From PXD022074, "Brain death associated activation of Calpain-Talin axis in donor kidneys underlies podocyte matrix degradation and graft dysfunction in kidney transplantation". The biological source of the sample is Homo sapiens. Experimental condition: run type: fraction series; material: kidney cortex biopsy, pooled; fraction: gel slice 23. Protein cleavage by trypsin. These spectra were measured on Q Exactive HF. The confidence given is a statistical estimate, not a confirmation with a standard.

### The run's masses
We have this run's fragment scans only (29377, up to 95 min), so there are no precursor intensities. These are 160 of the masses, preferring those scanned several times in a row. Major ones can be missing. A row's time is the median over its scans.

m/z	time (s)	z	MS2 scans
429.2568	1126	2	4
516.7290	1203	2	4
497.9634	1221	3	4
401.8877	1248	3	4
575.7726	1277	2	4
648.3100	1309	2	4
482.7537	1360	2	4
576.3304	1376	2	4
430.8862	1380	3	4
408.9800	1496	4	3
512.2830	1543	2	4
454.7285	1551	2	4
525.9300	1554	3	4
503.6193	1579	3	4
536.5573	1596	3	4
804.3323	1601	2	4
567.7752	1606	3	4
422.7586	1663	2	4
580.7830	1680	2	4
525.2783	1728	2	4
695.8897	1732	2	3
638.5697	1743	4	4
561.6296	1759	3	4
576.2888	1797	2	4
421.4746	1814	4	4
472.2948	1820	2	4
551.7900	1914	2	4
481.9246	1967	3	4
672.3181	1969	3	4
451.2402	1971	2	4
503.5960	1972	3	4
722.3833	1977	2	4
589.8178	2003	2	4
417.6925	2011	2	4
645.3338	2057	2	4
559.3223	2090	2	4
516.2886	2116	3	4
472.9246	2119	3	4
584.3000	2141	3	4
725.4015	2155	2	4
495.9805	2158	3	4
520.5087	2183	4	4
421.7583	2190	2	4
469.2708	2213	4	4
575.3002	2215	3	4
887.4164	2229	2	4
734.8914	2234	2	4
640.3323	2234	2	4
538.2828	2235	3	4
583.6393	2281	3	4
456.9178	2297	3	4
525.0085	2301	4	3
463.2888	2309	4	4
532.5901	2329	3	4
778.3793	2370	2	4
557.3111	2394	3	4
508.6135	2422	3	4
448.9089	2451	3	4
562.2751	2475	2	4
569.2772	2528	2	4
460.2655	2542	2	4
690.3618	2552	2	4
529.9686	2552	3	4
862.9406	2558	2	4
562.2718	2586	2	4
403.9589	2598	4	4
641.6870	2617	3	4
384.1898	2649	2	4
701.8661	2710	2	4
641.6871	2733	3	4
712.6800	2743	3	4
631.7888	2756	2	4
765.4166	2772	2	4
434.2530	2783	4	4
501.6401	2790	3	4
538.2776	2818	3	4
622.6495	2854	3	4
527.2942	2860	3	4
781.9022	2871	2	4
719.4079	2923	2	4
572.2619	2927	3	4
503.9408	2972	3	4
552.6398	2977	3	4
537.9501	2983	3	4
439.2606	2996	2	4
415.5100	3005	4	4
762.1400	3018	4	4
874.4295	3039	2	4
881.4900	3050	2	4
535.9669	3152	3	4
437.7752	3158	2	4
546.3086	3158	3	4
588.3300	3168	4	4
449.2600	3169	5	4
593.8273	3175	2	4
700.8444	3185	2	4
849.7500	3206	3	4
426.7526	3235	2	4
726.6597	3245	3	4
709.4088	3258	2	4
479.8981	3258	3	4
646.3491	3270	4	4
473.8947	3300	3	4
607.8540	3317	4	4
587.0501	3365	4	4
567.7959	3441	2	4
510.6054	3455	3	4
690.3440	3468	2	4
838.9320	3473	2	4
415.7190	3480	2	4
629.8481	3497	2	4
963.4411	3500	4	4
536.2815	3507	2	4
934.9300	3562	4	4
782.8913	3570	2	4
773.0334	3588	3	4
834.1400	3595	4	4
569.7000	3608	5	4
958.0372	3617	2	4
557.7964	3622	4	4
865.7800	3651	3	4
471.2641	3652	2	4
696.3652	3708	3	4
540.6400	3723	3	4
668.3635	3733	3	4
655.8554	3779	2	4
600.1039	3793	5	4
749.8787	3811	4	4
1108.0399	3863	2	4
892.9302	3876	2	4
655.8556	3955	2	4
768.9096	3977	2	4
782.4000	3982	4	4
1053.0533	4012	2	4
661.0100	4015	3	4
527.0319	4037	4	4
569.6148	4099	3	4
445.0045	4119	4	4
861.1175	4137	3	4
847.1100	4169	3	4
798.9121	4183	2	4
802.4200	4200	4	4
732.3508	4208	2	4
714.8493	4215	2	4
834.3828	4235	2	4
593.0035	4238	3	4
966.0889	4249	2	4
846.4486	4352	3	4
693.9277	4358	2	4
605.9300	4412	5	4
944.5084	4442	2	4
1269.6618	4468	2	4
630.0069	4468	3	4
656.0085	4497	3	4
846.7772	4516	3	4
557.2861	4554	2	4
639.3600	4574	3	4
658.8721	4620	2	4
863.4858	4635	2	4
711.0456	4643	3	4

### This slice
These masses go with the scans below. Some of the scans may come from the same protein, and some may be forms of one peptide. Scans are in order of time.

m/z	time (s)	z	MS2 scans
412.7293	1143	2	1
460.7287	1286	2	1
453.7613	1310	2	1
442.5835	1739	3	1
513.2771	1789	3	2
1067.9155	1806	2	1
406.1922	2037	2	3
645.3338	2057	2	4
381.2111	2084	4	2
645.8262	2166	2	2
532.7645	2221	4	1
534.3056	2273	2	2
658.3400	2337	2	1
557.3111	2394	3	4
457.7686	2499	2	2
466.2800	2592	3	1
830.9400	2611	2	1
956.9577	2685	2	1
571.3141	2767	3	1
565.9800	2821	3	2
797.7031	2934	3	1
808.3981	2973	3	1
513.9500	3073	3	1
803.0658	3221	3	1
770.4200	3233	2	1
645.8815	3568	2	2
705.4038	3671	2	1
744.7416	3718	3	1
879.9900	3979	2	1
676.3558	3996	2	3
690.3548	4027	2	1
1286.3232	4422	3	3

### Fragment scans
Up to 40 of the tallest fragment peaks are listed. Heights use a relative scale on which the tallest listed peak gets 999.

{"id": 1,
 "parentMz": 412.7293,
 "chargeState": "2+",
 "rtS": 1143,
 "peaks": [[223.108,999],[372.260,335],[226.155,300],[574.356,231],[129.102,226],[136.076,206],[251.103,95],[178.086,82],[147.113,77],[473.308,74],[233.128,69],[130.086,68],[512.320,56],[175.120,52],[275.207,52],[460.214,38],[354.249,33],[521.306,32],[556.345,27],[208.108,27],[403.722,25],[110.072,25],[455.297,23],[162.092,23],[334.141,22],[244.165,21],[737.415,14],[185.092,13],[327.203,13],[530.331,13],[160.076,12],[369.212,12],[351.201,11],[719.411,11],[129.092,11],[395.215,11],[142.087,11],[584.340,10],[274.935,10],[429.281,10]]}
Best candidate: SYTTPKK - 0.99
Source protein: Ubiquitin-ribosomal protein eS31 fusion protein (RPS27A, P62979)
Matched peaks:
| m/z | ion |
|---|---|
| 147.113 | y1+ |
| 275.207 | y2+ |
| 372.260 | y3+ |
| 473.308 | y4+ |
| 574.356 | y5+ |
| 737.415 | y6+ |
| 369.212 | y6++ |
| 251.103 | b2+ |
| 129.102 | y1-H2O+ |
| 130.086 | y1-NH3+ |
| 354.249 | y3-H2O+ |
| 455.297 | y4-H2O+ |
| 556.345 | y5-H2O+ |
| 719.411 | y6-H2O+ |
| 334.141 | b3-H2O+ |
| 223.108 | a2+ |
| 403.722 | parent-H2O++ |
| 226.155 | internal-PK |
| 327.203 | internal-TPK |
| 136.076 | imm(Y) |

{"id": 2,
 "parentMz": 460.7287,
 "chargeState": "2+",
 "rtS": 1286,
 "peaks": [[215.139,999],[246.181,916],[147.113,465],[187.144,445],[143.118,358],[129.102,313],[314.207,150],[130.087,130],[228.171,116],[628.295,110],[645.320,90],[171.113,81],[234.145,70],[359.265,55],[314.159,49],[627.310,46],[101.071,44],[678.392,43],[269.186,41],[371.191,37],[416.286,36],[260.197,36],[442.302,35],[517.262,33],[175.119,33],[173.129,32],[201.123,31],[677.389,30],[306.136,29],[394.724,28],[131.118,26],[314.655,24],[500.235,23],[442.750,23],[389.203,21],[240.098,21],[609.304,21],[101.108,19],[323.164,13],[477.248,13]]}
Best candidate: unknown

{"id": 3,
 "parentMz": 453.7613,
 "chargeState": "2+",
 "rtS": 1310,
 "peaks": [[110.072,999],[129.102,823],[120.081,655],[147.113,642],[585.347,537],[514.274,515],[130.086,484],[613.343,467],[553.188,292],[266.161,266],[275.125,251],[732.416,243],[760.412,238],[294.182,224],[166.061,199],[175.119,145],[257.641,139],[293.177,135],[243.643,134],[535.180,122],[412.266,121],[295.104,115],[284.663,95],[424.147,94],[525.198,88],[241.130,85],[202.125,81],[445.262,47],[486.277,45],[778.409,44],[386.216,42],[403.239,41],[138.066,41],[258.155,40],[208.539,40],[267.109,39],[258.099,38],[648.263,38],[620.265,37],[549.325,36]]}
Best candidate: TRQQVFK - 0.98
Source protein: Complex III assembly factor LYRM7 (LYRM7, Q5U5X0)
Matched peaks:
| m/z | ion |
|---|---|
| 147.113 | y1+ |
| 294.182 | y2+ |
| 403.239 | y6++ |
| 258.155 | b2+ |
| 386.216 | b3+ |
| 514.274 | b4+ |
| 257.641 | b4++ |
| 613.343 | b5+ |
| 760.412 | b6+ |
| 129.102 | y1-H2O+ |
| 130.086 | y1-NH3+ |
| 241.130 | b2-NH3+ |
| 486.277 | a4+ |
| 585.347 | a5+ |
| 732.416 | a6+ |
| 120.081 | imm(F) |

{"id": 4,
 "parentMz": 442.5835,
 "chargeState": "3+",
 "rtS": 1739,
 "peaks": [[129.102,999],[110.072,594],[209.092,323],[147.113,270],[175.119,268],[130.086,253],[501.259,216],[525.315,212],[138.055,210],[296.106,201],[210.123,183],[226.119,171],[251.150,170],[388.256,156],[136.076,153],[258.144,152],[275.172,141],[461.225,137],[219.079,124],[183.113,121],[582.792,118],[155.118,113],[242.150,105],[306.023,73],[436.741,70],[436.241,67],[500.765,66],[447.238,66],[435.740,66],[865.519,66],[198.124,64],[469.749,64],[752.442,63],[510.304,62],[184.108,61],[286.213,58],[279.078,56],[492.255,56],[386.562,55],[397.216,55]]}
Best candidate: NKAM[+15.9949]INLHIQK - 0.99
Source protein: CDGSH iron-sulfur domain-containing protein 1 (CISD1, Q9NZ45)
Matched peaks:
| m/z | ion |
|---|---|
| 147.113 | y1+ |
| 275.172 | y2+ |
| 388.256 | y3+ |
| 525.315 | y4+ |
| 752.442 | y6+ |
| 865.519 | y7+ |
| 469.749 | b8++ |
| 129.102 | y1-H2O+ |
| 130.086 | y1-NH3+ |
| 258.144 | y2-NH3+ |
| 226.119 | b2-NH3+ |
| 510.304 | b5-CH4SO+ |
| 110.072 | imm(H) |

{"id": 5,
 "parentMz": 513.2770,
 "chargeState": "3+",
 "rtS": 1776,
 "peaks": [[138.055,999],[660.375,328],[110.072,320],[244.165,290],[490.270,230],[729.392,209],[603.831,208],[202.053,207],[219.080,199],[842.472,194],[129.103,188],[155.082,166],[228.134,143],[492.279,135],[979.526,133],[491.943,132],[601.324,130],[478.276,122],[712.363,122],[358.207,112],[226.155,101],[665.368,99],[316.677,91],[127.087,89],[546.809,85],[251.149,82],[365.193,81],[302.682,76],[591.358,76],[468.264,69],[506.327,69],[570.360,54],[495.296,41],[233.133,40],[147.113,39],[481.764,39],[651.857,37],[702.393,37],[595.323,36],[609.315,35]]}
Best candidate: AM[+15.9949]INLHIQKDNPK - 0.99
Source protein: CDGSH iron-sulfur domain-containing protein 1 (CISD1, Q9NZ45)
Matched peaks:
| m/z | ion |
|---|---|
| 147.113 | y1+ |
| 244.165 | y2+ |
| 358.207 | y3+ |
| 601.324 | y5+ |
| 729.392 | y6+ |
| 365.193 | y6++ |
| 842.472 | y7+ |
| 979.526 | y8+ |
| 490.270 | y8++ |
| 546.809 | y9++ |
| 603.831 | y10++ |
| 660.375 | y11++ |
| 219.080 | b2+ |
| 129.103 | y1-H2O+ |
| 226.155 | y2-H2O+ |
| 712.363 | y6-NH3+ |
| 481.764 | y8-NH3++ |
| 595.323 | y10-NH3++ |
| 651.857 | y11-NH3++ |
| 155.082 | b2-CH4SO+ |
| 491.943 | parent-CH4SO+++ |
| 228.134 | internal-IN |
| 251.149 | internal-LH |
| 478.276 | internal-INLH |
| 110.072 | imm(H) |
| 492.279 | parent-CH4SO+++ iso1 |

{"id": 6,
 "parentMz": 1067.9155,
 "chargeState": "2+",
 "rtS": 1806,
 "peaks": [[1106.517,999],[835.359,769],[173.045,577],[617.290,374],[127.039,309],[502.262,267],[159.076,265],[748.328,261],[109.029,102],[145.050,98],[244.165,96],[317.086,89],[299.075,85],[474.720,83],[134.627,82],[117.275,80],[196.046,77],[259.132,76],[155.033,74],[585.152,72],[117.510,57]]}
Best candidate: no reliable match

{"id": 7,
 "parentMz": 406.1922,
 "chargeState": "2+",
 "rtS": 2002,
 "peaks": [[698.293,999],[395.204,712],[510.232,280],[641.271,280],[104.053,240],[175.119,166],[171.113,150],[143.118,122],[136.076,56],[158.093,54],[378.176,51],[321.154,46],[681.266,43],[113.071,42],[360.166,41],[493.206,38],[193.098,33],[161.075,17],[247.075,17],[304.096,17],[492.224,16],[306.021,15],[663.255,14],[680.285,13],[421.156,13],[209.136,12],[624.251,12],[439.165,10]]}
Best candidate: LGMDGYR - 0.99
Source protein: Lysozyme C (LYZ, P61626)
Matched peaks:
| m/z | ion |
|---|---|
| 175.119 | y1+ |
| 395.204 | y3+ |
| 510.232 | y4+ |
| 641.271 | y5+ |
| 698.293 | y6+ |
| 171.113 | b2+ |
| 158.093 | y1-NH3+ |
| 321.154 | y2-NH3+ |
| 378.176 | y3-NH3+ |
| 492.224 | y4-H2O+ |
| 493.206 | y4-NH3+ |
| 624.251 | y5-NH3+ |
| 680.285 | y6-H2O+ |
| 681.266 | y6-NH3+ |
| 143.118 | a2+ |
| 247.075 | internal-MD |
| 304.096 | internal-GMD |
| 104.053 | imm(M) |
| 136.076 | imm(Y) |

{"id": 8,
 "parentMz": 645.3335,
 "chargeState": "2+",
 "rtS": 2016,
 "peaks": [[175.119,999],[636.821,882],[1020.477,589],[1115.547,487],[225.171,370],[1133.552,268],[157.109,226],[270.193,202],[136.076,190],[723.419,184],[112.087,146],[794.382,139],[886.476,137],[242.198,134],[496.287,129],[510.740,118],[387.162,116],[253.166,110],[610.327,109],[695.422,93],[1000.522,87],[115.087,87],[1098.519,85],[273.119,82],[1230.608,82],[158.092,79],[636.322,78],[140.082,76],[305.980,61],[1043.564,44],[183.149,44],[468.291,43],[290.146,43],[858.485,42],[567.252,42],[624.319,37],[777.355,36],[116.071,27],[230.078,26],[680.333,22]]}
Best candidate: RLPENLYNDR - 0.99
Source protein: Cytochrome b-c1 complex subunit 7 (UQCRB, P14927)
Matched peaks:
| m/z | ion |
|---|---|
| 175.119 | y1+ |
| 290.146 | y2+ |
| 567.252 | y4+ |
| 680.333 | y5+ |
| 794.382 | y6+ |
| 1020.477 | y8+ |
| 510.740 | y8++ |
| 1133.552 | y9+ |
| 270.193 | b2+ |
| 496.287 | b4+ |
| 610.327 | b5+ |
| 723.419 | b6+ |
| 886.476 | b7+ |
| 1000.522 | b8+ |
| 1115.547 | b9+ |
| 157.109 | y1-H2O+ |
| 158.092 | y1-NH3+ |
| 273.119 | y2-NH3+ |
| 387.162 | y3-NH3+ |
| 777.355 | y6-NH3+ |
| 253.166 | b2-NH3+ |
| 1098.519 | b9-NH3+ |
| 242.198 | a2+ |
| 468.291 | a4+ |
| 695.422 | a6+ |
| 858.485 | a7+ |
| 636.322 | parent-H2O++ |
| 636.821 | parent-NH3++ |
| 230.078 | internal-ND |
| 112.087 | imm(R-NH3) |
| 136.076 | imm(Y) |

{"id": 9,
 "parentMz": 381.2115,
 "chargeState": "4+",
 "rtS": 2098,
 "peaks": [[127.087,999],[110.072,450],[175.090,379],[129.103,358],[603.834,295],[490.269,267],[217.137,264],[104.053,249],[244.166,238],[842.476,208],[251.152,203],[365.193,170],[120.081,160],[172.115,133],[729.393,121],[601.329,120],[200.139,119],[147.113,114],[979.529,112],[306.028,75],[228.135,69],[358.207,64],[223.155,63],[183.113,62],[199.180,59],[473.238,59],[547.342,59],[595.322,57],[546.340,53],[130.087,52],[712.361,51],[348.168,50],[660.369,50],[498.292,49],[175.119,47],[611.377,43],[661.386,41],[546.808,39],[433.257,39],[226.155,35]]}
Against scan 5, the neutral mass is about 15.99 Da lighter. The peaks in common include that scan's y6+, y6++, y7+, y8+, y8++, y9++, y10++ and y11++.
Best candidate: AMINLHIQKDNPK - 0.99
Source protein: CDGSH iron-sulfur domain-containing protein 1 (CISD1, Q9NZ45)
Matched peaks:
| m/z | ion |
|---|---|
| 147.113 | y1+ |
| 244.166 | y2+ |
| 358.207 | y3+ |
| 473.238 | y4+ |
| 601.329 | y5+ |
| 729.393 | y6+ |
| 365.193 | y6++ |
| 842.476 | y7+ |
| 979.529 | y8+ |
| 490.269 | y8++ |
| 546.808 | y9++ |
| 603.834 | y10++ |
| 660.369 | y11++ |
| 129.103 | y1-H2O+ |
| 130.087 | y1-NH3+ |
| 226.155 | y2-H2O+ |
| 712.361 | y6-NH3+ |
| 595.322 | y10-NH3++ |
| 175.090 | a2+ |
| 200.139 | internal-IN-CO |
| 223.155 | internal-LH-CO |
| 228.135 | internal-IN |
| 251.152 | internal-LH |
| 104.053 | imm(M) |
| 110.072 | imm(H) |

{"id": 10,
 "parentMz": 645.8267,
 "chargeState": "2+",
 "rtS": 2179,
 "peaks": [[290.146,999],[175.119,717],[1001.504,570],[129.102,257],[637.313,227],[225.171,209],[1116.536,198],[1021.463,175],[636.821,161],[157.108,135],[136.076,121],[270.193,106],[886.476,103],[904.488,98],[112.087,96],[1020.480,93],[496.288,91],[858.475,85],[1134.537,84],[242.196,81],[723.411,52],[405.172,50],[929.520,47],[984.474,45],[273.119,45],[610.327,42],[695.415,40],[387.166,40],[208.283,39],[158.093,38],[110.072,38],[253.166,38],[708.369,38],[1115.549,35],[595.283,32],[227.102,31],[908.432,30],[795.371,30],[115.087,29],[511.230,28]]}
Relative to scan 8, this peptide measures about 0.99 Da heavier. The peaks in common include that scan's b2+, b4+, b5+, b6+, b7+, y1+ and y2+. Moved by the same mass, divided by the ion's charge: scan 8's b8+ to 1001.504, b9+ to 1116.536, y6+ to 795.371, y8+ to 1021.463, y8++ to 511.230.
Best candidate: RLPENLYN[+0.9840]DR - 0.99
Source protein: Cytochrome b-c1 complex subunit 7 (UQCRB, P14927)
Matched peaks:
| m/z | ion |
|---|---|
| 175.119 | y1+ |
| 290.146 | y2+ |
| 405.172 | y3+ |
| 795.371 | y6+ |
| 1021.463 | y8+ |
| 511.230 | y8++ |
| 1134.537 | y9+ |
| 270.193 | b2+ |
| 496.288 | b4+ |
| 610.327 | b5+ |
| 723.411 | b6+ |
| 886.476 | b7+ |
| 1001.504 | b8+ |
| 1116.536 | b9+ |
| 157.108 | y1-H2O+ |
| 158.093 | y1-NH3+ |
| 273.119 | y2-NH3+ |
| 387.166 | y3-H2O+ |
| 253.166 | b2-NH3+ |
| 984.474 | b8-NH3+ |
| 242.196 | a2+ |
| 695.415 | a6+ |
| 636.821 | parent-H2O++ |
| 637.313 | parent-NH3++ |
| 227.102 | internal-PE |
| 112.087 | imm(R-NH3) |
| 136.076 | imm(Y) |

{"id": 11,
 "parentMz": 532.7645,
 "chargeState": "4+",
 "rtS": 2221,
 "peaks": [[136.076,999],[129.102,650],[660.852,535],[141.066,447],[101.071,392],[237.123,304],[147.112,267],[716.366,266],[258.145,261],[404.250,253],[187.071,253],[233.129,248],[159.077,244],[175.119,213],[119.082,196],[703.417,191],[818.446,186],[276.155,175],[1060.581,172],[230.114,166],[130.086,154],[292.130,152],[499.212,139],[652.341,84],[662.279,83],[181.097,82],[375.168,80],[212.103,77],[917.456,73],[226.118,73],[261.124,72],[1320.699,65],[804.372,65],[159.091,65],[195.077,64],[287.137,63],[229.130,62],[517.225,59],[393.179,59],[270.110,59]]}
Best candidate: ADTQTYQPYNKDWIKEK - 0.99
Source protein: Enhancer of rudimentary homolog (ERH, P84090)
Matched peaks:
| m/z | ion |
|---|---|
| 147.112 | y1+ |
| 276.155 | y2+ |
| 404.250 | y3+ |
| 703.417 | y5+ |
| 818.446 | y6+ |
| 1060.581 | y8+ |
| 1320.699 | y10+ |
| 660.852 | y10++ |
| 187.071 | b2+ |
| 517.225 | b5+ |
| 129.102 | y1-H2O+ |
| 130.086 | y1-NH3+ |
| 258.145 | y2-H2O+ |
| 652.341 | y10-NH3++ |
| 716.366 | y11-NH3++ |
| 270.110 | b3-H2O+ |
| 499.212 | b5-H2O+ |
| 662.279 | b6-H2O+ |
| 159.077 | a2+ |
| 212.103 | internal-TQ-H2O |
| 226.118 | internal-QP |
| 230.114 | internal-TQ |
| 233.129 | internal-PY-CO |
| 261.124 | internal-PY |
| 292.130 | internal-YQ |
| 375.168 | internal-PYN |
| 393.179 | internal-QTY |
| 804.372 | internal-PYNKDW |
| 101.071 | imm(Q) |
| 136.076 | imm(Y) |
| 159.091 | imm(W) |

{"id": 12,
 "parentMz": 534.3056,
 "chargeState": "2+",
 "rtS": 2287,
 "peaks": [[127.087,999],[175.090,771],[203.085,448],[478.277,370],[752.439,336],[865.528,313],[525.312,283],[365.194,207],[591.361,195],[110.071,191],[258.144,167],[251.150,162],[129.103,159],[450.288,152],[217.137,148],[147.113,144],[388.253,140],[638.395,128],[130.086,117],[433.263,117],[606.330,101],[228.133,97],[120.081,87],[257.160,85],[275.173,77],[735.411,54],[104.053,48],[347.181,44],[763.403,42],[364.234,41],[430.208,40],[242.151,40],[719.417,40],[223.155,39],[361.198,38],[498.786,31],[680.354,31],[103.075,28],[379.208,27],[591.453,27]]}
Against scan 9, the neutral mass is about 454.22 Da lighter. Recurring here: scan 9's y1+. Shifted by that mass, divided by the ion's charge: that scan's y6+ to 275.173 (y2+ here), y7+ to 388.253 (y3+ here), y8+ to 525.312 (y4+ here), y11++ to 433.263 (y7++ here).
Best candidate: AMINLHIQK - 0.99
Source protein: CDGSH iron-sulfur domain-containing protein 1 (CISD1, Q9NZ45)
Matched peaks:
| m/z | ion |
|---|---|
| 147.113 | y1+ |
| 275.173 | y2+ |
| 388.253 | y3+ |
| 525.312 | y4+ |
| 638.395 | y5+ |
| 752.439 | y6+ |
| 865.528 | y7+ |
| 433.263 | y7++ |
| 498.786 | y8++ |
| 203.085 | b2+ |
| 430.208 | b4+ |
| 680.354 | b6+ |
| 129.103 | y1-H2O+ |
| 130.086 | y1-NH3+ |
| 257.160 | y2-H2O+ |
| 258.144 | y2-NH3+ |
| 735.411 | y6-NH3+ |
| 175.090 | a2+ |
| 223.155 | internal-LH-CO |
| 228.133 | internal-IN |
| 242.151 | internal-IQ |
| 251.150 | internal-LH |
| 364.234 | internal-LHI |
| 365.194 | internal-NLH |
| 379.208 | internal-HIQ |
| 478.277 | internal-INLH |
| 104.053 | imm(M) |
| 110.071 | imm(H) |

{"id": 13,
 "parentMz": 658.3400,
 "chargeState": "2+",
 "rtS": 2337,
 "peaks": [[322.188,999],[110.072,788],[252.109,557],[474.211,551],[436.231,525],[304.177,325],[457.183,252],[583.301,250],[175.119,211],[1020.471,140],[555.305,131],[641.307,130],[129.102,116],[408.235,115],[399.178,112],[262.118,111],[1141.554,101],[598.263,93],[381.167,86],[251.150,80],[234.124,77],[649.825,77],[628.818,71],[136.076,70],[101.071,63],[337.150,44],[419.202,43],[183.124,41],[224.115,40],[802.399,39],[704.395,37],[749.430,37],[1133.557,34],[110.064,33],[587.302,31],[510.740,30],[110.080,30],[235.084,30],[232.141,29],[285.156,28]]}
Best candidate: [+26.0157]-RLPENLYNDR - 0.40; else something else - 0.60
Source protein: Cytochrome b-c1 complex subunit 7 (UQCRB, P14927), if the peptide is right
Matched peaks:
| m/z | ion |
|---|---|
| 175.119 | y1+ |
| 1020.471 | y8+ |
| 510.740 | y8++ |
| 1133.557 | y9+ |
| 183.124 | b1+ |
| 749.430 | b6+ |
| 1141.554 | b9+ |
| 649.825 | parent-NH3++ |
| 136.076 | imm(Y) |

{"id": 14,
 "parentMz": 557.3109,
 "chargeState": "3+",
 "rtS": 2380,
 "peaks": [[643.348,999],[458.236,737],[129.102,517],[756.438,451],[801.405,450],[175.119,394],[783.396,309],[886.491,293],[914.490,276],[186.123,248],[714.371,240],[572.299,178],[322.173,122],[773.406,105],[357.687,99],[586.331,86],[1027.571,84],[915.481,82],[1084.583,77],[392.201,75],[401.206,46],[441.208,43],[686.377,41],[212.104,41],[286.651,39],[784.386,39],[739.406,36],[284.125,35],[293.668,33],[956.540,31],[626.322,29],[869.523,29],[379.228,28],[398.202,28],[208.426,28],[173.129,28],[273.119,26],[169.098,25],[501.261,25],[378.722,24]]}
Best candidate: RLC[+57.0215]AAAASILGKPADR - 0.99
Source protein: D-dopachrome decarboxylase (DDT, P30046) (or a close relative)
Matched peaks:
| m/z | ion |
|---|---|
| 175.119 | y1+ |
| 458.236 | y4+ |
| 586.331 | y5+ |
| 293.668 | y5++ |
| 643.348 | y6+ |
| 756.438 | y7+ |
| 378.722 | y7++ |
| 869.523 | y8+ |
| 956.540 | y9+ |
| 501.261 | b4+ |
| 572.299 | b5+ |
| 286.651 | b5++ |
| 322.173 | b6++ |
| 714.371 | b7+ |
| 357.687 | b7++ |
| 801.405 | b8+ |
| 401.206 | b8++ |
| 914.490 | b9+ |
| 1027.571 | b10+ |
| 1084.583 | b11+ |
| 273.119 | y2-NH3+ |
| 441.208 | y4-NH3+ |
| 626.322 | y6-NH3+ |
| 739.406 | y7-NH3+ |
| 783.396 | b8-H2O+ |
| 784.386 | b8-NH3+ |
| 392.201 | b8-H2O++ |
| 686.377 | a7+ |
| 773.406 | a8+ |
| 886.491 | a9+ |
| 169.098 | internal-PA |
| 186.123 | internal-GK |
| 284.125 | internal-PAD |

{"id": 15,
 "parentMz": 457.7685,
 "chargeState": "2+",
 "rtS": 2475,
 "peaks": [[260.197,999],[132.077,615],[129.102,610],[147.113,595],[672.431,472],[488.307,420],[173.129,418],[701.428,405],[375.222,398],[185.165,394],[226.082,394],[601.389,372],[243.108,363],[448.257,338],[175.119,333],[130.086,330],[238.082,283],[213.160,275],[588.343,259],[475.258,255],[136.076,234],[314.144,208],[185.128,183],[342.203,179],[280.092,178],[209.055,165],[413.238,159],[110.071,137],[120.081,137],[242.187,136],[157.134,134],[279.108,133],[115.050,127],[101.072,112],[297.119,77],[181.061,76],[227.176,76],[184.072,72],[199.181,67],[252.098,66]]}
Best candidate: NQAILDLK - 0.99
Source protein: Pterin-4-alpha-carbinolamine dehydratase 2 (PCBD2, Q9H0N5)
Matched peaks:
| m/z | ion |
|---|---|
| 147.113 | y1+ |
| 260.197 | y2+ |
| 375.222 | y3+ |
| 488.307 | y4+ |
| 601.389 | y5+ |
| 672.431 | y6+ |
| 243.108 | b2+ |
| 314.144 | b3+ |
| 129.102 | y1-H2O+ |
| 130.086 | y1-NH3+ |
| 242.187 | y2-H2O+ |
| 226.082 | b2-NH3+ |
| 297.119 | b3-NH3+ |
| 157.134 | internal-AI-CO |
| 185.128 | internal-AI |
| 199.181 | internal-IL-CO |
| 227.176 | internal-IL |
| 342.203 | internal-ILD |
| 413.238 | internal-AILD |
| 101.072 | imm(Q) |

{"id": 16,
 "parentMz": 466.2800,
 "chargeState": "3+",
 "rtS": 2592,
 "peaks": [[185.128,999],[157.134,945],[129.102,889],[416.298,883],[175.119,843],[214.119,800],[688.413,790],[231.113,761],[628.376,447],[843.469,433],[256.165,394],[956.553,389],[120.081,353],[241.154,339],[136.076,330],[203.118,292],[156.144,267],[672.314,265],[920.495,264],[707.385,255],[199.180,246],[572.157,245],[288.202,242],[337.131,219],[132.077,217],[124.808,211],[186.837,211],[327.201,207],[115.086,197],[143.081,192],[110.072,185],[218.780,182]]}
Best candidate: no peptide assigned

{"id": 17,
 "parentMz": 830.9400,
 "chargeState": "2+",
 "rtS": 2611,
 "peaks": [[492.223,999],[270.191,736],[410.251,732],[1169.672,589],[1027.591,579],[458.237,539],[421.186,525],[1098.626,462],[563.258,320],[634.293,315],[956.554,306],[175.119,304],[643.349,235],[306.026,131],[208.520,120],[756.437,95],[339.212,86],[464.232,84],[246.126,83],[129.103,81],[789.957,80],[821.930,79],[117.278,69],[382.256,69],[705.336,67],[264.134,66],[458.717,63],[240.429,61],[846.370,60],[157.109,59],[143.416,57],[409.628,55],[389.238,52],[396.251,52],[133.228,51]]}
Relative to scan 14, the neutral mass is about 9.05 Da lighter. Recurring here: that scan's y1+, y4+, y6+, y7+ and y9+. Moved by the same mass: that scan's b4+ to 492.223, b5+ to 563.258, b7+ to 705.336.
Best candidate: RLC[+47.9847]AAAASILGKPADR - 0.85; else something else - 0.15
Source protein: D-dopachrome decarboxylase (DDT, P30046) (or a close relative)
Matched peaks:
| m/z | ion |
|---|---|
| 175.119 | y1+ |
| 458.237 | y4+ |
| 643.349 | y6+ |
| 756.437 | y7+ |
| 956.554 | y9+ |
| 1027.591 | y10+ |
| 1098.626 | y11+ |
| 1169.672 | y12+ |
| 270.191 | b2+ |
| 421.186 | b3+ |
| 492.223 | b4+ |
| 563.258 | b5+ |
| 634.293 | b6+ |
| 705.336 | b7+ |
| 157.109 | y1-H2O+ |
| 464.232 | a4+ |

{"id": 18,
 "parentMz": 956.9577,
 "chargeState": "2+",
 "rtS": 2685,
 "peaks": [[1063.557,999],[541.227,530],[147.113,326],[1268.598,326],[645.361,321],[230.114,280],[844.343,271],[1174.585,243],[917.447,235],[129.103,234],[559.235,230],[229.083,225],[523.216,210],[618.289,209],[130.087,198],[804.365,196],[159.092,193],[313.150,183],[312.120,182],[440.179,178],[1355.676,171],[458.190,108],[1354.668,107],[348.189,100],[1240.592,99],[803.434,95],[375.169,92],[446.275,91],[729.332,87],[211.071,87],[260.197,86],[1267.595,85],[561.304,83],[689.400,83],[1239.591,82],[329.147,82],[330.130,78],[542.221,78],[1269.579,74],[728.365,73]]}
Best candidate: [+42.0106]-ADTQTYQPYNKDWIK - 0.90
Source protein: Enhancer of rudimentary homolog (ERH, P84090)
Matched peaks:
| m/z | ion |
|---|---|
| 147.113 | y1+ |
| 260.197 | y2+ |
| 446.275 | y3+ |
| 561.304 | y4+ |
| 689.400 | y5+ |
| 803.434 | y6+ |
| 1063.557 | y8+ |
| 1354.668 | y10+ |
| 728.365 | y11++ |
| 229.083 | b2+ |
| 330.130 | b3+ |
| 458.190 | b4+ |
| 559.235 | b5+ |
| 129.103 | y1-H2O+ |
| 130.087 | y1-NH3+ |
| 1174.585 | y9-NH3+ |
| 211.071 | b2-H2O+ |
| 312.120 | b3-H2O+ |
| 440.179 | b4-H2O+ |
| 541.227 | b5-H2O+ |
| 230.114 | internal-TQ |
| 375.169 | internal-PYN |
| 618.289 | internal-PYNKD |
| 804.365 | internal-PYNKDW |
| 159.092 | imm(W) |
| 1355.676 | y10+ iso1 |

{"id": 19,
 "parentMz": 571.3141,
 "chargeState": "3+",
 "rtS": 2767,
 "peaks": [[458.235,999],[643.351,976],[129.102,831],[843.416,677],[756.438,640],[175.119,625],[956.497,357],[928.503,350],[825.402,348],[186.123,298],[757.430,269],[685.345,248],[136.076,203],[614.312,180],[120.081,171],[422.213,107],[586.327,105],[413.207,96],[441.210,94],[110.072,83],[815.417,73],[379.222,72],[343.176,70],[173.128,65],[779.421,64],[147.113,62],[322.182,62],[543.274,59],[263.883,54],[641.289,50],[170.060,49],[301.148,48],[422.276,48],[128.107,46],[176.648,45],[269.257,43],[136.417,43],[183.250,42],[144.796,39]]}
Compared with scan 14, the neutral mass is about 42.01 Da heavier. The peaks in common include that scan's y1+, y4+, y5+, y6+ and y7+. Shifted by that mass, divided by the ion's charge: scan 14's b4+ to 543.274, b5+ to 614.312, b6++ to 343.176, b8+ to 843.416, b8++ to 422.213.
Best candidate: [+42.0106]-RLC[+57.0215]AAAASILGKPADR - 0.70; else something else - 0.30
Source protein: D-dopachrome decarboxylase (DDT, P30046) (or a close relative), if the peptide is right
Matched peaks:
| m/z | ion |
|---|---|
| 175.119 | y1+ |
| 458.235 | y4+ |
| 586.327 | y5+ |
| 643.351 | y6+ |
| 322.182 | y6++ |
| 756.438 | y7+ |
| 543.274 | b4+ |
| 614.312 | b5+ |
| 685.345 | b6+ |
| 343.176 | b6++ |
| 843.416 | b8+ |
| 422.213 | b8++ |
| 956.497 | b9+ |
| 441.210 | y4-NH3+ |
| 825.402 | b8-H2O+ |
| 413.207 | b8-H2O++ |
| 815.417 | a8+ |
| 928.503 | a9+ |
| 186.123 | internal-GK |

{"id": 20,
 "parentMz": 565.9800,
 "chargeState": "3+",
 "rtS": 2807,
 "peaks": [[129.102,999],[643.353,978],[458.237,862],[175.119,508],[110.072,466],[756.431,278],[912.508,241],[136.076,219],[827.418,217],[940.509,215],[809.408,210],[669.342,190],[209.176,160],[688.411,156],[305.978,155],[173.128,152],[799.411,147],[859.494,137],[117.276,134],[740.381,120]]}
Best candidate: [+26.0157]-RLC[+57.0215]AAAASILGKPADR - 0.30; else something else - 0.70
Source protein: D-dopachrome decarboxylase (DDT, P30046) (or a close relative), if the peptide is right
Matched peaks:
| m/z | ion |
|---|---|
| 175.119 | y1+ |
| 458.237 | y4+ |
| 643.353 | y6+ |
| 756.431 | y7+ |
| 669.342 | b6+ |
| 740.381 | b7+ |
| 827.418 | b8+ |
| 940.509 | b9+ |
| 809.408 | b8-H2O+ |
| 912.508 | a9+ |

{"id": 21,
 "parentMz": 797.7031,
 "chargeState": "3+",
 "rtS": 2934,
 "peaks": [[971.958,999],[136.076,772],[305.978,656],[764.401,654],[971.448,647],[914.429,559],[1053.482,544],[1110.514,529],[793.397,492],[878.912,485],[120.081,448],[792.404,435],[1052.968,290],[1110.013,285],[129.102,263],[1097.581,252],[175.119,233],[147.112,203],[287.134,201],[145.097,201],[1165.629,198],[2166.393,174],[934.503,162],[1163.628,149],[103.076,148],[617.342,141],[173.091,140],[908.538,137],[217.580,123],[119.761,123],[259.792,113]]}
Best candidate: ATNYNAGDRS[+27.9949]TDYGIFQINSR - 0.60; else ATNYNAGDRST[+27.9949]DYGIFQINSR - 0.25; else something else - 0.15
Source protein: Lysozyme C (LYZ, P61626)
Matched peaks under the best match:
| m/z | ion |
|---|---|
| 175.119 | y1+ |
| 617.342 | y5+ |
| 764.401 | y6+ |
| 934.503 | y8+ |
| 1097.581 | y9+ |
| 878.912 | y15++ |
| 914.429 | y16++ |
| 971.448 | y17++ |
| 1052.968 | y18++ |
| 1110.013 | y19++ |
| 173.091 | b2+ |
| 287.134 | b3+ |
| 145.097 | a2+ |
| 120.081 | imm(F) |
| 136.076 | imm(Y) |
| 971.958 | y17++ iso1 |
| 1110.514 | y19++ iso1 |

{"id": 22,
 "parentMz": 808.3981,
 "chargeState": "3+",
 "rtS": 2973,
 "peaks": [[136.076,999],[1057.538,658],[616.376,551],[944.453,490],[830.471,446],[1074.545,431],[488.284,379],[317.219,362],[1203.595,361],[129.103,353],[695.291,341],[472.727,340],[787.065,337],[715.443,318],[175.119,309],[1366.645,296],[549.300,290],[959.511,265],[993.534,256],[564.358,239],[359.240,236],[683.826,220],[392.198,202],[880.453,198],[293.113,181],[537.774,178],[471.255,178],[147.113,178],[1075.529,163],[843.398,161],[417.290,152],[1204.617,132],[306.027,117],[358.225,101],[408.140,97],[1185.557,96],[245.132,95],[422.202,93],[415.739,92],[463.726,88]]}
Best candidate: [+26.0157]-LGLM[+15.9949]RDDTIYEDEDVKEAIR - 0.85; else something else - 0.15
Source protein: Cytochrome b-c1 complex subunit 7 (UQCRB, P14927)
Matched peaks:
| m/z | ion |
|---|---|
| 175.119 | y1+ |
| 359.240 | y3+ |
| 488.284 | y4+ |
| 616.376 | y5+ |
| 715.443 | y6+ |
| 358.225 | y6++ |
| 830.471 | y7+ |
| 415.739 | y7++ |
| 959.511 | y8+ |
| 1074.545 | y9+ |
| 537.774 | y9++ |
| 1203.595 | y10+ |
| 1366.645 | y11+ |
| 683.826 | y11++ |
| 843.398 | b7+ |
| 422.202 | b7++ |
| 944.453 | b8+ |
| 472.727 | b8++ |
| 1057.538 | b9+ |
| 471.255 | y4-NH3+ |
| 1185.557 | y10-H2O+ |
| 880.453 | b8-CH4SO+ |
| 463.726 | b8-H2O++ |
| 993.534 | b9-CH4SO+ |
| 787.065 | parent-CH4SO+++ |
| 293.113 | internal-YE |
| 408.140 | internal-YED |
| 136.076 | imm(Y) |

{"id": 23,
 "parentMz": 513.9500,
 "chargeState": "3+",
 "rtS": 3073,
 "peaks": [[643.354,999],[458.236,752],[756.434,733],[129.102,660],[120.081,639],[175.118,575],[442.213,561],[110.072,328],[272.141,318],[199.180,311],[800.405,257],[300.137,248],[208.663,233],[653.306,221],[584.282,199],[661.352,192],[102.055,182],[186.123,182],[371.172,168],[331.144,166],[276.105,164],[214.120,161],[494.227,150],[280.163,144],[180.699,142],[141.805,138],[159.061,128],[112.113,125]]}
Against scan 14, the neutral mass is about 130.08 Da lighter. The peaks in common include scan 14's y1+, y4+, y6+ and y7+. Shifted by that mass: scan 14's b4+ to 371.172 (b3+ here), b5+ to 442.213 (b4+ here), b7+ to 584.282 (b6+ here).
Best candidate: [+26.0157]-LC[+57.0215]AAAASILGKPADR - 0.90
Source protein: D-dopachrome decarboxylase (DDT, P30046) (or a close relative)
Matched peaks:
| m/z | ion |
|---|---|
| 175.118 | y1+ |
| 458.236 | y4+ |
| 643.354 | y6+ |
| 756.434 | y7+ |
| 300.137 | b2+ |
| 371.172 | b3+ |
| 442.213 | b4+ |
| 584.282 | b6+ |
| 653.306 | b7-H2O+ |
| 112.113 | a1+ |
| 272.141 | a2+ |
| 186.123 | internal-GK |
| 214.120 | internal-AAA |

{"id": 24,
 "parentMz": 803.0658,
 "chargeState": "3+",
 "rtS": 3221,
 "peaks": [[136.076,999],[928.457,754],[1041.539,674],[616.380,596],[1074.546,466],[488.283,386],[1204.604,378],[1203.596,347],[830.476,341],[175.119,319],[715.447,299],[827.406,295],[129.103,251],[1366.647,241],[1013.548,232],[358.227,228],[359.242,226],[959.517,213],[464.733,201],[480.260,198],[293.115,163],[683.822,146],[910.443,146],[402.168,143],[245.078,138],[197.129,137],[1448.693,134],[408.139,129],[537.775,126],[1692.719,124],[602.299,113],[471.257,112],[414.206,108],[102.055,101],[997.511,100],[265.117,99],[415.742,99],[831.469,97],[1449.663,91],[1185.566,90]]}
Against scan 22, this peptide measures about 16.00 Da lighter. The peaks in common include scan 22's y7+, y7++, y8+, y9+, y9++, y10+, y11+ and y11++. Moved by the same mass, divided by the ion's charge: scan 22's b7+ to 827.406, b7++ to 414.206, b8+ to 928.457, b8++ to 464.733, b9+ to 1041.539.
Best candidate: [+26.0157]-LGLMRDDTIYEDEDVKEAIR - 0.90
Source protein: Cytochrome b-c1 complex subunit 7 (UQCRB, P14927)
Matched peaks:
| m/z | ion |
|---|---|
| 175.119 | y1+ |
| 359.242 | y3+ |
| 488.283 | y4+ |
| 616.380 | y5+ |
| 715.447 | y6+ |
| 358.227 | y6++ |
| 830.476 | y7+ |
| 415.742 | y7++ |
| 959.517 | y8+ |
| 480.260 | y8++ |
| 1074.546 | y9+ |
| 537.775 | y9++ |
| 1203.596 | y10+ |
| 602.299 | y10++ |
| 1366.647 | y11+ |
| 683.822 | y11++ |
| 197.129 | b2+ |
| 827.406 | b7+ |
| 414.206 | b7++ |
| 928.457 | b8+ |
| 464.733 | b8++ |
| 1041.539 | b9+ |
| 1204.604 | b10+ |
| 471.257 | y4-NH3+ |
| 1185.566 | y10-H2O+ |
| 910.443 | b8-H2O+ |
| 1013.548 | a9+ |
| 245.078 | internal-ED |
| 265.117 | internal-YE-CO |
| 293.115 | internal-YE |
| 408.139 | internal-YED |
| 102.055 | imm(E) |
| 136.076 | imm(Y) |

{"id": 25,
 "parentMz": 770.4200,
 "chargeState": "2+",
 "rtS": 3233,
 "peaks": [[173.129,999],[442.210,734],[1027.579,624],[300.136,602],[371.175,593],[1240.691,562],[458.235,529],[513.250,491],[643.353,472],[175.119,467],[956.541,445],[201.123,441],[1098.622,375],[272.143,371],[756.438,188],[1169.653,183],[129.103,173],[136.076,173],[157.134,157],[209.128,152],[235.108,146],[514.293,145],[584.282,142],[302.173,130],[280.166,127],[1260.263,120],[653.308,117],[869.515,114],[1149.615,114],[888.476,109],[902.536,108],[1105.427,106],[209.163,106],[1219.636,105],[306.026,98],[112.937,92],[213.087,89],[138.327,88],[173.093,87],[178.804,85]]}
The same neutral mass as scan 23, in a different charge state, but 3 min later. Recurring here: that scan's b2+, b3+, b4+, b6+, y1+, y4+, y6+ and y7+.
Best candidate: [+26.0157]-LC[+57.0215]AAAASILGKPADR - 0.90
Source protein: D-dopachrome decarboxylase (DDT, P30046) (or a close relative)
Matched peaks:
| m/z | ion |
|---|---|
| 175.119 | y1+ |
| 458.235 | y4+ |
| 643.353 | y6+ |
| 756.438 | y7+ |
| 869.515 | y8+ |
| 956.541 | y9+ |
| 1027.579 | y10+ |
| 514.293 | y10++ |
| 1098.622 | y11+ |
| 1169.653 | y12+ |
| 1240.691 | y13+ |
| 300.136 | b2+ |
| 371.175 | b3+ |
| 442.210 | b4+ |
| 513.250 | b5+ |
| 584.282 | b6+ |
| 653.308 | b7-H2O+ |
| 272.143 | a2+ |
| 173.129 | internal-SI-CO |
| 201.123 | internal-SI |

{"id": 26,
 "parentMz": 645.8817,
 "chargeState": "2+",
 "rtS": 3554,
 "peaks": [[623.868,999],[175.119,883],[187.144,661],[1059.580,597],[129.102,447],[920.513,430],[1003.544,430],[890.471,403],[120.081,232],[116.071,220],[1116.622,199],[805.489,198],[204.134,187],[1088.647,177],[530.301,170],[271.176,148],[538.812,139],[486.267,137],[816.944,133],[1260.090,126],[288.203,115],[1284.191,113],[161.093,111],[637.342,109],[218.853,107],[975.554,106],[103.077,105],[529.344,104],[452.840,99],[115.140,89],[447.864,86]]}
Best candidate: TLRDYLQLLR - 0.99
Source protein: SLC35A4 upstream open reading frame protein (SLC35A4, L0R6Q1)
Matched peaks:
| m/z | ion |
|---|---|
| 175.119 | y1+ |
| 288.203 | y2+ |
| 529.344 | y4+ |
| 805.489 | y6+ |
| 920.513 | y7+ |
| 538.812 | y8++ |
| 486.267 | b4+ |
| 890.471 | b7+ |
| 1003.544 | b8+ |
| 1116.622 | b9+ |
| 271.176 | y2-NH3+ |
| 1059.580 | y8-NH3+ |
| 530.301 | y8-NH3++ |
| 187.144 | a2+ |
| 975.554 | a8+ |
| 1088.647 | a9+ |

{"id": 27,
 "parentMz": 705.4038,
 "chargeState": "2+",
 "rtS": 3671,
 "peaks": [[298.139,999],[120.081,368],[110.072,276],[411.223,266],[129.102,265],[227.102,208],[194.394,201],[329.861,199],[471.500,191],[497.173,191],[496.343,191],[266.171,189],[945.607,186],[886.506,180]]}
Best candidate: [+26.0157]-EAALILGVSPTANK - 0.40; else something else - 0.60
Source protein: Mitochondrial import inner membrane translocase subunit TIM14 (DNAJC19, Q96DA6), if the peptide is right
Matched peaks:
| m/z | ion |
|---|---|
| 886.506 | y9+ |
| 227.102 | b2+ |
| 298.139 | b3+ |
| 411.223 | b4+ |
| 129.102 | y1-H2O+ |

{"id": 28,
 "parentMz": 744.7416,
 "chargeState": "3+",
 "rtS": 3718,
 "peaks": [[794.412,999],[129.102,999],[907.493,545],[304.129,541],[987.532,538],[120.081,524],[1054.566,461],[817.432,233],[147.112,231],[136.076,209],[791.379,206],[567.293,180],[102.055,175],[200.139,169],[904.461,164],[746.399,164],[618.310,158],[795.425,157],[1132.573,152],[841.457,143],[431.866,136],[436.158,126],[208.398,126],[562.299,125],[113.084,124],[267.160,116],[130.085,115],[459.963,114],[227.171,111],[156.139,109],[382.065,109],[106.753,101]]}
Best candidate: KNIC[+57.0215]QFLVEIGLAKDDQLK - 0.90
Source protein: Eukaryotic translation initiation factor 1 (EIF1, P41567)
Matched peaks:
| m/z | ion |
|---|---|
| 147.112 | y1+ |
| 618.310 | y5+ |
| 746.399 | y6+ |
| 817.432 | y7+ |
| 987.532 | y9+ |
| 791.379 | b6+ |
| 904.461 | b7+ |
| 1132.573 | b9+ |
| 129.102 | y1-H2O+ |
| 130.085 | y1-NH3+ |
| 436.158 | internal-C[+57.0215]QF |
| 102.055 | imm(E) |
| 120.081 | imm(F) |

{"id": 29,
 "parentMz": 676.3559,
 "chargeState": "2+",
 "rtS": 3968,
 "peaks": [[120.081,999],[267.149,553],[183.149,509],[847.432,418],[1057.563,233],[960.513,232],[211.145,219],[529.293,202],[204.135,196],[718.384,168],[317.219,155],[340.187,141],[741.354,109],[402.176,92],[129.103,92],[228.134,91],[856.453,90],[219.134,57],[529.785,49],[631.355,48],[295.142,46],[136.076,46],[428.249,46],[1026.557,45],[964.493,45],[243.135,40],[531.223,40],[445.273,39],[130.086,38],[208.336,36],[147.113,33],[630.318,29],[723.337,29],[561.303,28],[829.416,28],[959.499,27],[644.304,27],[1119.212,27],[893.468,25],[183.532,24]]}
Best candidate: FFPLESWQIGK - 0.99
Source protein: D-dopachrome decarboxylase (DDT, P30046)
Matched peaks:
| m/z | ion |
|---|---|
| 147.113 | y1+ |
| 204.135 | y2+ |
| 317.219 | y3+ |
| 445.273 | y4+ |
| 631.355 | y5+ |
| 718.384 | y6+ |
| 847.432 | y7+ |
| 960.513 | y8+ |
| 1057.563 | y9+ |
| 529.293 | y9++ |
| 295.142 | b2+ |
| 129.103 | y1-H2O+ |
| 130.086 | y1-NH3+ |
| 428.249 | y4-NH3+ |
| 829.416 | y7-H2O+ |
| 267.149 | a2+ |
| 183.149 | internal-PL-CO |
| 211.145 | internal-PL |
| 243.135 | internal-LE |
| 340.187 | internal-PLE |
| 402.176 | internal-SWQ |
| 741.354 | internal-PLESWQ |
| 120.081 | imm(F) |

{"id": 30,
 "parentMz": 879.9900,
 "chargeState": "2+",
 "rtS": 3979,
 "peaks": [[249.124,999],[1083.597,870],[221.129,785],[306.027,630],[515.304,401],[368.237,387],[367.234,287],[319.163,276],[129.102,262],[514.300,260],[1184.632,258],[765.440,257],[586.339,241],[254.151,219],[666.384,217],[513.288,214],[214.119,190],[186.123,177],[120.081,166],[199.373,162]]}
Best candidate: no confident match

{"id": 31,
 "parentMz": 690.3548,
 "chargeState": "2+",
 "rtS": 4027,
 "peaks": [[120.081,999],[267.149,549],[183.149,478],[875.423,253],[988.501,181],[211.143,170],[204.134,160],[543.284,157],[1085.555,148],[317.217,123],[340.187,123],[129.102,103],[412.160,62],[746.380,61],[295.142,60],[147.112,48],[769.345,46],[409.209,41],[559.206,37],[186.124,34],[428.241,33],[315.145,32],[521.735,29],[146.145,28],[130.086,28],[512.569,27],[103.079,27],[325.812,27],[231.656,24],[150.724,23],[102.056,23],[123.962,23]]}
Relative to scan 29, the neutral mass is about 28.00 Da heavier. Recurring here: scan 29's b2+, y1+, y2+ and y3+. Moved by the same mass, divided by the ion's charge: scan 29's y6+ to 746.380, y7+ to 875.423, y8+ to 988.501, y9+ to 1085.555, y9++ to 543.284.
Best candidate: FFPLES[+27.9949]WQIGK - 0.85; else something else - 0.15
Source protein: D-dopachrome decarboxylase (DDT, P30046)
Matched peaks:
| m/z | ion |
|---|---|
| 147.112 | y1+ |
| 204.134 | y2+ |
| 317.217 | y3+ |
| 746.380 | y6+ |
| 875.423 | y7+ |
| 988.501 | y8+ |
| 1085.555 | y9+ |
| 543.284 | y9++ |
| 295.142 | b2+ |
| 129.102 | y1-H2O+ |
| 130.086 | y1-NH3+ |
| 186.124 | y2-H2O+ |
| 267.149 | a2+ |
| 183.149 | internal-PL-CO |
| 211.143 | internal-PL |
| 315.145 | internal-WQ |
| 340.187 | internal-PLE |
| 769.345 | internal-PLES[+27.9949]WQ |
| 102.056 | imm(E) |
| 120.081 | imm(F) |

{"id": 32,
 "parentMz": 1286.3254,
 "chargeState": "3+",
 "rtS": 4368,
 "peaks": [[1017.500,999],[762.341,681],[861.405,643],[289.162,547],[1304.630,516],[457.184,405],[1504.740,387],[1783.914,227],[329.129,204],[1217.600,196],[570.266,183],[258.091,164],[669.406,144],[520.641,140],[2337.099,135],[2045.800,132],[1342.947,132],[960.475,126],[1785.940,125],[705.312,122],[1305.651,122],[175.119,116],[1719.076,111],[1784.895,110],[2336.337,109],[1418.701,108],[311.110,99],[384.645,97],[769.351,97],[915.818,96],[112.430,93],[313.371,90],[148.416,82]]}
Best candidate: VNVTVRPGLAMALSGSTEPC[+57.0215]AQLSISSIGVVGTAEDNR - 0.90
Source protein: D-dopachrome decarboxylase (DDT, P30046) (or a close relative)
Matched peaks:
| m/z | ion |
|---|---|
| 175.119 | y1+ |
| 289.162 | y2+ |
| 705.312 | y6+ |
| 762.341 | y7+ |
| 861.405 | y8+ |
| 960.475 | y9+ |
| 1017.500 | y10+ |
| 1217.600 | y12+ |
| 1304.630 | y13+ |
| 1504.740 | y15+ |
| 669.406 | b6+ |
| 1783.914 | b18+ |
| 1784.895 | b36++ |
| 258.091 | internal-PC[+57.0215] |
| 329.129 | internal-PC[+57.0215]A |
| 457.184 | internal-PC[+57.0215]AQ |
| 570.266 | internal-PC[+57.0215]AQL |

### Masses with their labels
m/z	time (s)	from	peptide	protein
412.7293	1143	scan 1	SYTTPKK	RPS27A
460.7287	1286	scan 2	unlabelled	-
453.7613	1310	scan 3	TRQQVFK	LYRM7
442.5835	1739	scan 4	NKAM[+15.9949]INLHIQK	CISD1
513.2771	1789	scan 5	AM[+15.9949]INLHIQKDNPK	CISD1
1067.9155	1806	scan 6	unlabelled	-
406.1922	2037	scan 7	LGMDGYR	LYZ
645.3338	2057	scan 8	RLPENLYNDR	UQCRB
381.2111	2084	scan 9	AMINLHIQKDNPK	CISD1
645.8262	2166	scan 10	RLPENLYN[+0.9840]DR	UQCRB
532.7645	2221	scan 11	ADTQTYQPYNKDWIKEK	ERH
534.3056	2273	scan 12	AMINLHIQK	CISD1
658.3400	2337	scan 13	[+26.0157]-RLPENLYNDR (only a guess)	UQCRB, if the peptide is right
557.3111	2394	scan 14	RLC[+57.0215]AAAASILGKPADR	DDT (or a close relative)
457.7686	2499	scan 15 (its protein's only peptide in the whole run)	NQAILDLK	PCBD2 (rests on one peptide)
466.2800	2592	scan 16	unlabelled	-
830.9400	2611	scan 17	RLC[+47.9847]AAAASILGKPADR	DDT (or a close relative)
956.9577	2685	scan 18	[+42.0106]-ADTQTYQPYNKDWIK	ERH
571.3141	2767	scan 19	[+42.0106]-RLC[+57.0215]AAAASILGKPADR (uncertain)	DDT (or a close relative), if the peptide is right
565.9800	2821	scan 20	[+26.0157]-RLC[+57.0215]AAAASILGKPADR (only a guess)	DDT (or a close relative), if the peptide is right
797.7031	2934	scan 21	ATNYNAGDRS[+27.9949]TDYGIFQINSR (site uncertain)	LYZ
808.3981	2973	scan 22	[+26.0157]-LGLM[+15.9949]RDDTIYEDEDVKEAIR	UQCRB
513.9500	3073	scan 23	[+26.0157]-LC[+57.0215]AAAASILGKPADR	DDT (or a close relative)
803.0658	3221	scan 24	[+26.0157]-LGLMRDDTIYEDEDVKEAIR	UQCRB
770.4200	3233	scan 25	[+26.0157]-LC[+57.0215]AAAASILGKPADR	DDT (or a close relative)
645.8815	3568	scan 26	TLRDYLQLLR	SLC35A4
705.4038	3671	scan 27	[+26.0157]-EAALILGVSPTANK (only a guess)	DNAJC19, if the peptide is right
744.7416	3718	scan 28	KNIC[+57.0215]QFLVEIGLAKDDQLK	EIF1
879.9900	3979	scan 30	unlabelled	-
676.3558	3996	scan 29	FFPLESWQIGK	DDT
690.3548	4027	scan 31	FFPLES[+27.9949]WQIGK	DDT
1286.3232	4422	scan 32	VNVTVRPGLAMALSGSTEPC[+57.0215]AQLSISSIGVVGTAEDNR	DDT (or a close relative)

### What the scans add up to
- Scans 4, 5, 9 and 12: 3 peptides of CDGSH iron-sulfur domain-containing protein 1 (CISD1, Q9NZ45). These scans cover residues 41-55 of its 108 residues.
- Scans 7 and 21: 2 peptides of Lysozyme C (LYZ, P61626). These scans cover residues 33-39 and 60-80 of its 148 residues.
- Scans 8, 10, 22 and 24: 2 peptides of Cytochrome b-c1 complex subunit 7 (UQCRB, P14927). These scans cover residues 30-59 of its 111 residues. Scan 13 may belong here too.
- Scans 11 and 18: 2 peptides of Enhancer of rudimentary homolog (ERH, P84090). These scans cover residues 74-90 of its 104 residues.
- Scans 14, 17, 23, 25, 29, 31 and 32: 4 peptides of D-dopachrome decarboxylase (DDT, P30046). These scans cover residues 22-75 and 100-110 of its 118 residues. 3 of the peptides could also come from a close relative. Scans 19 and 20 may belong here too.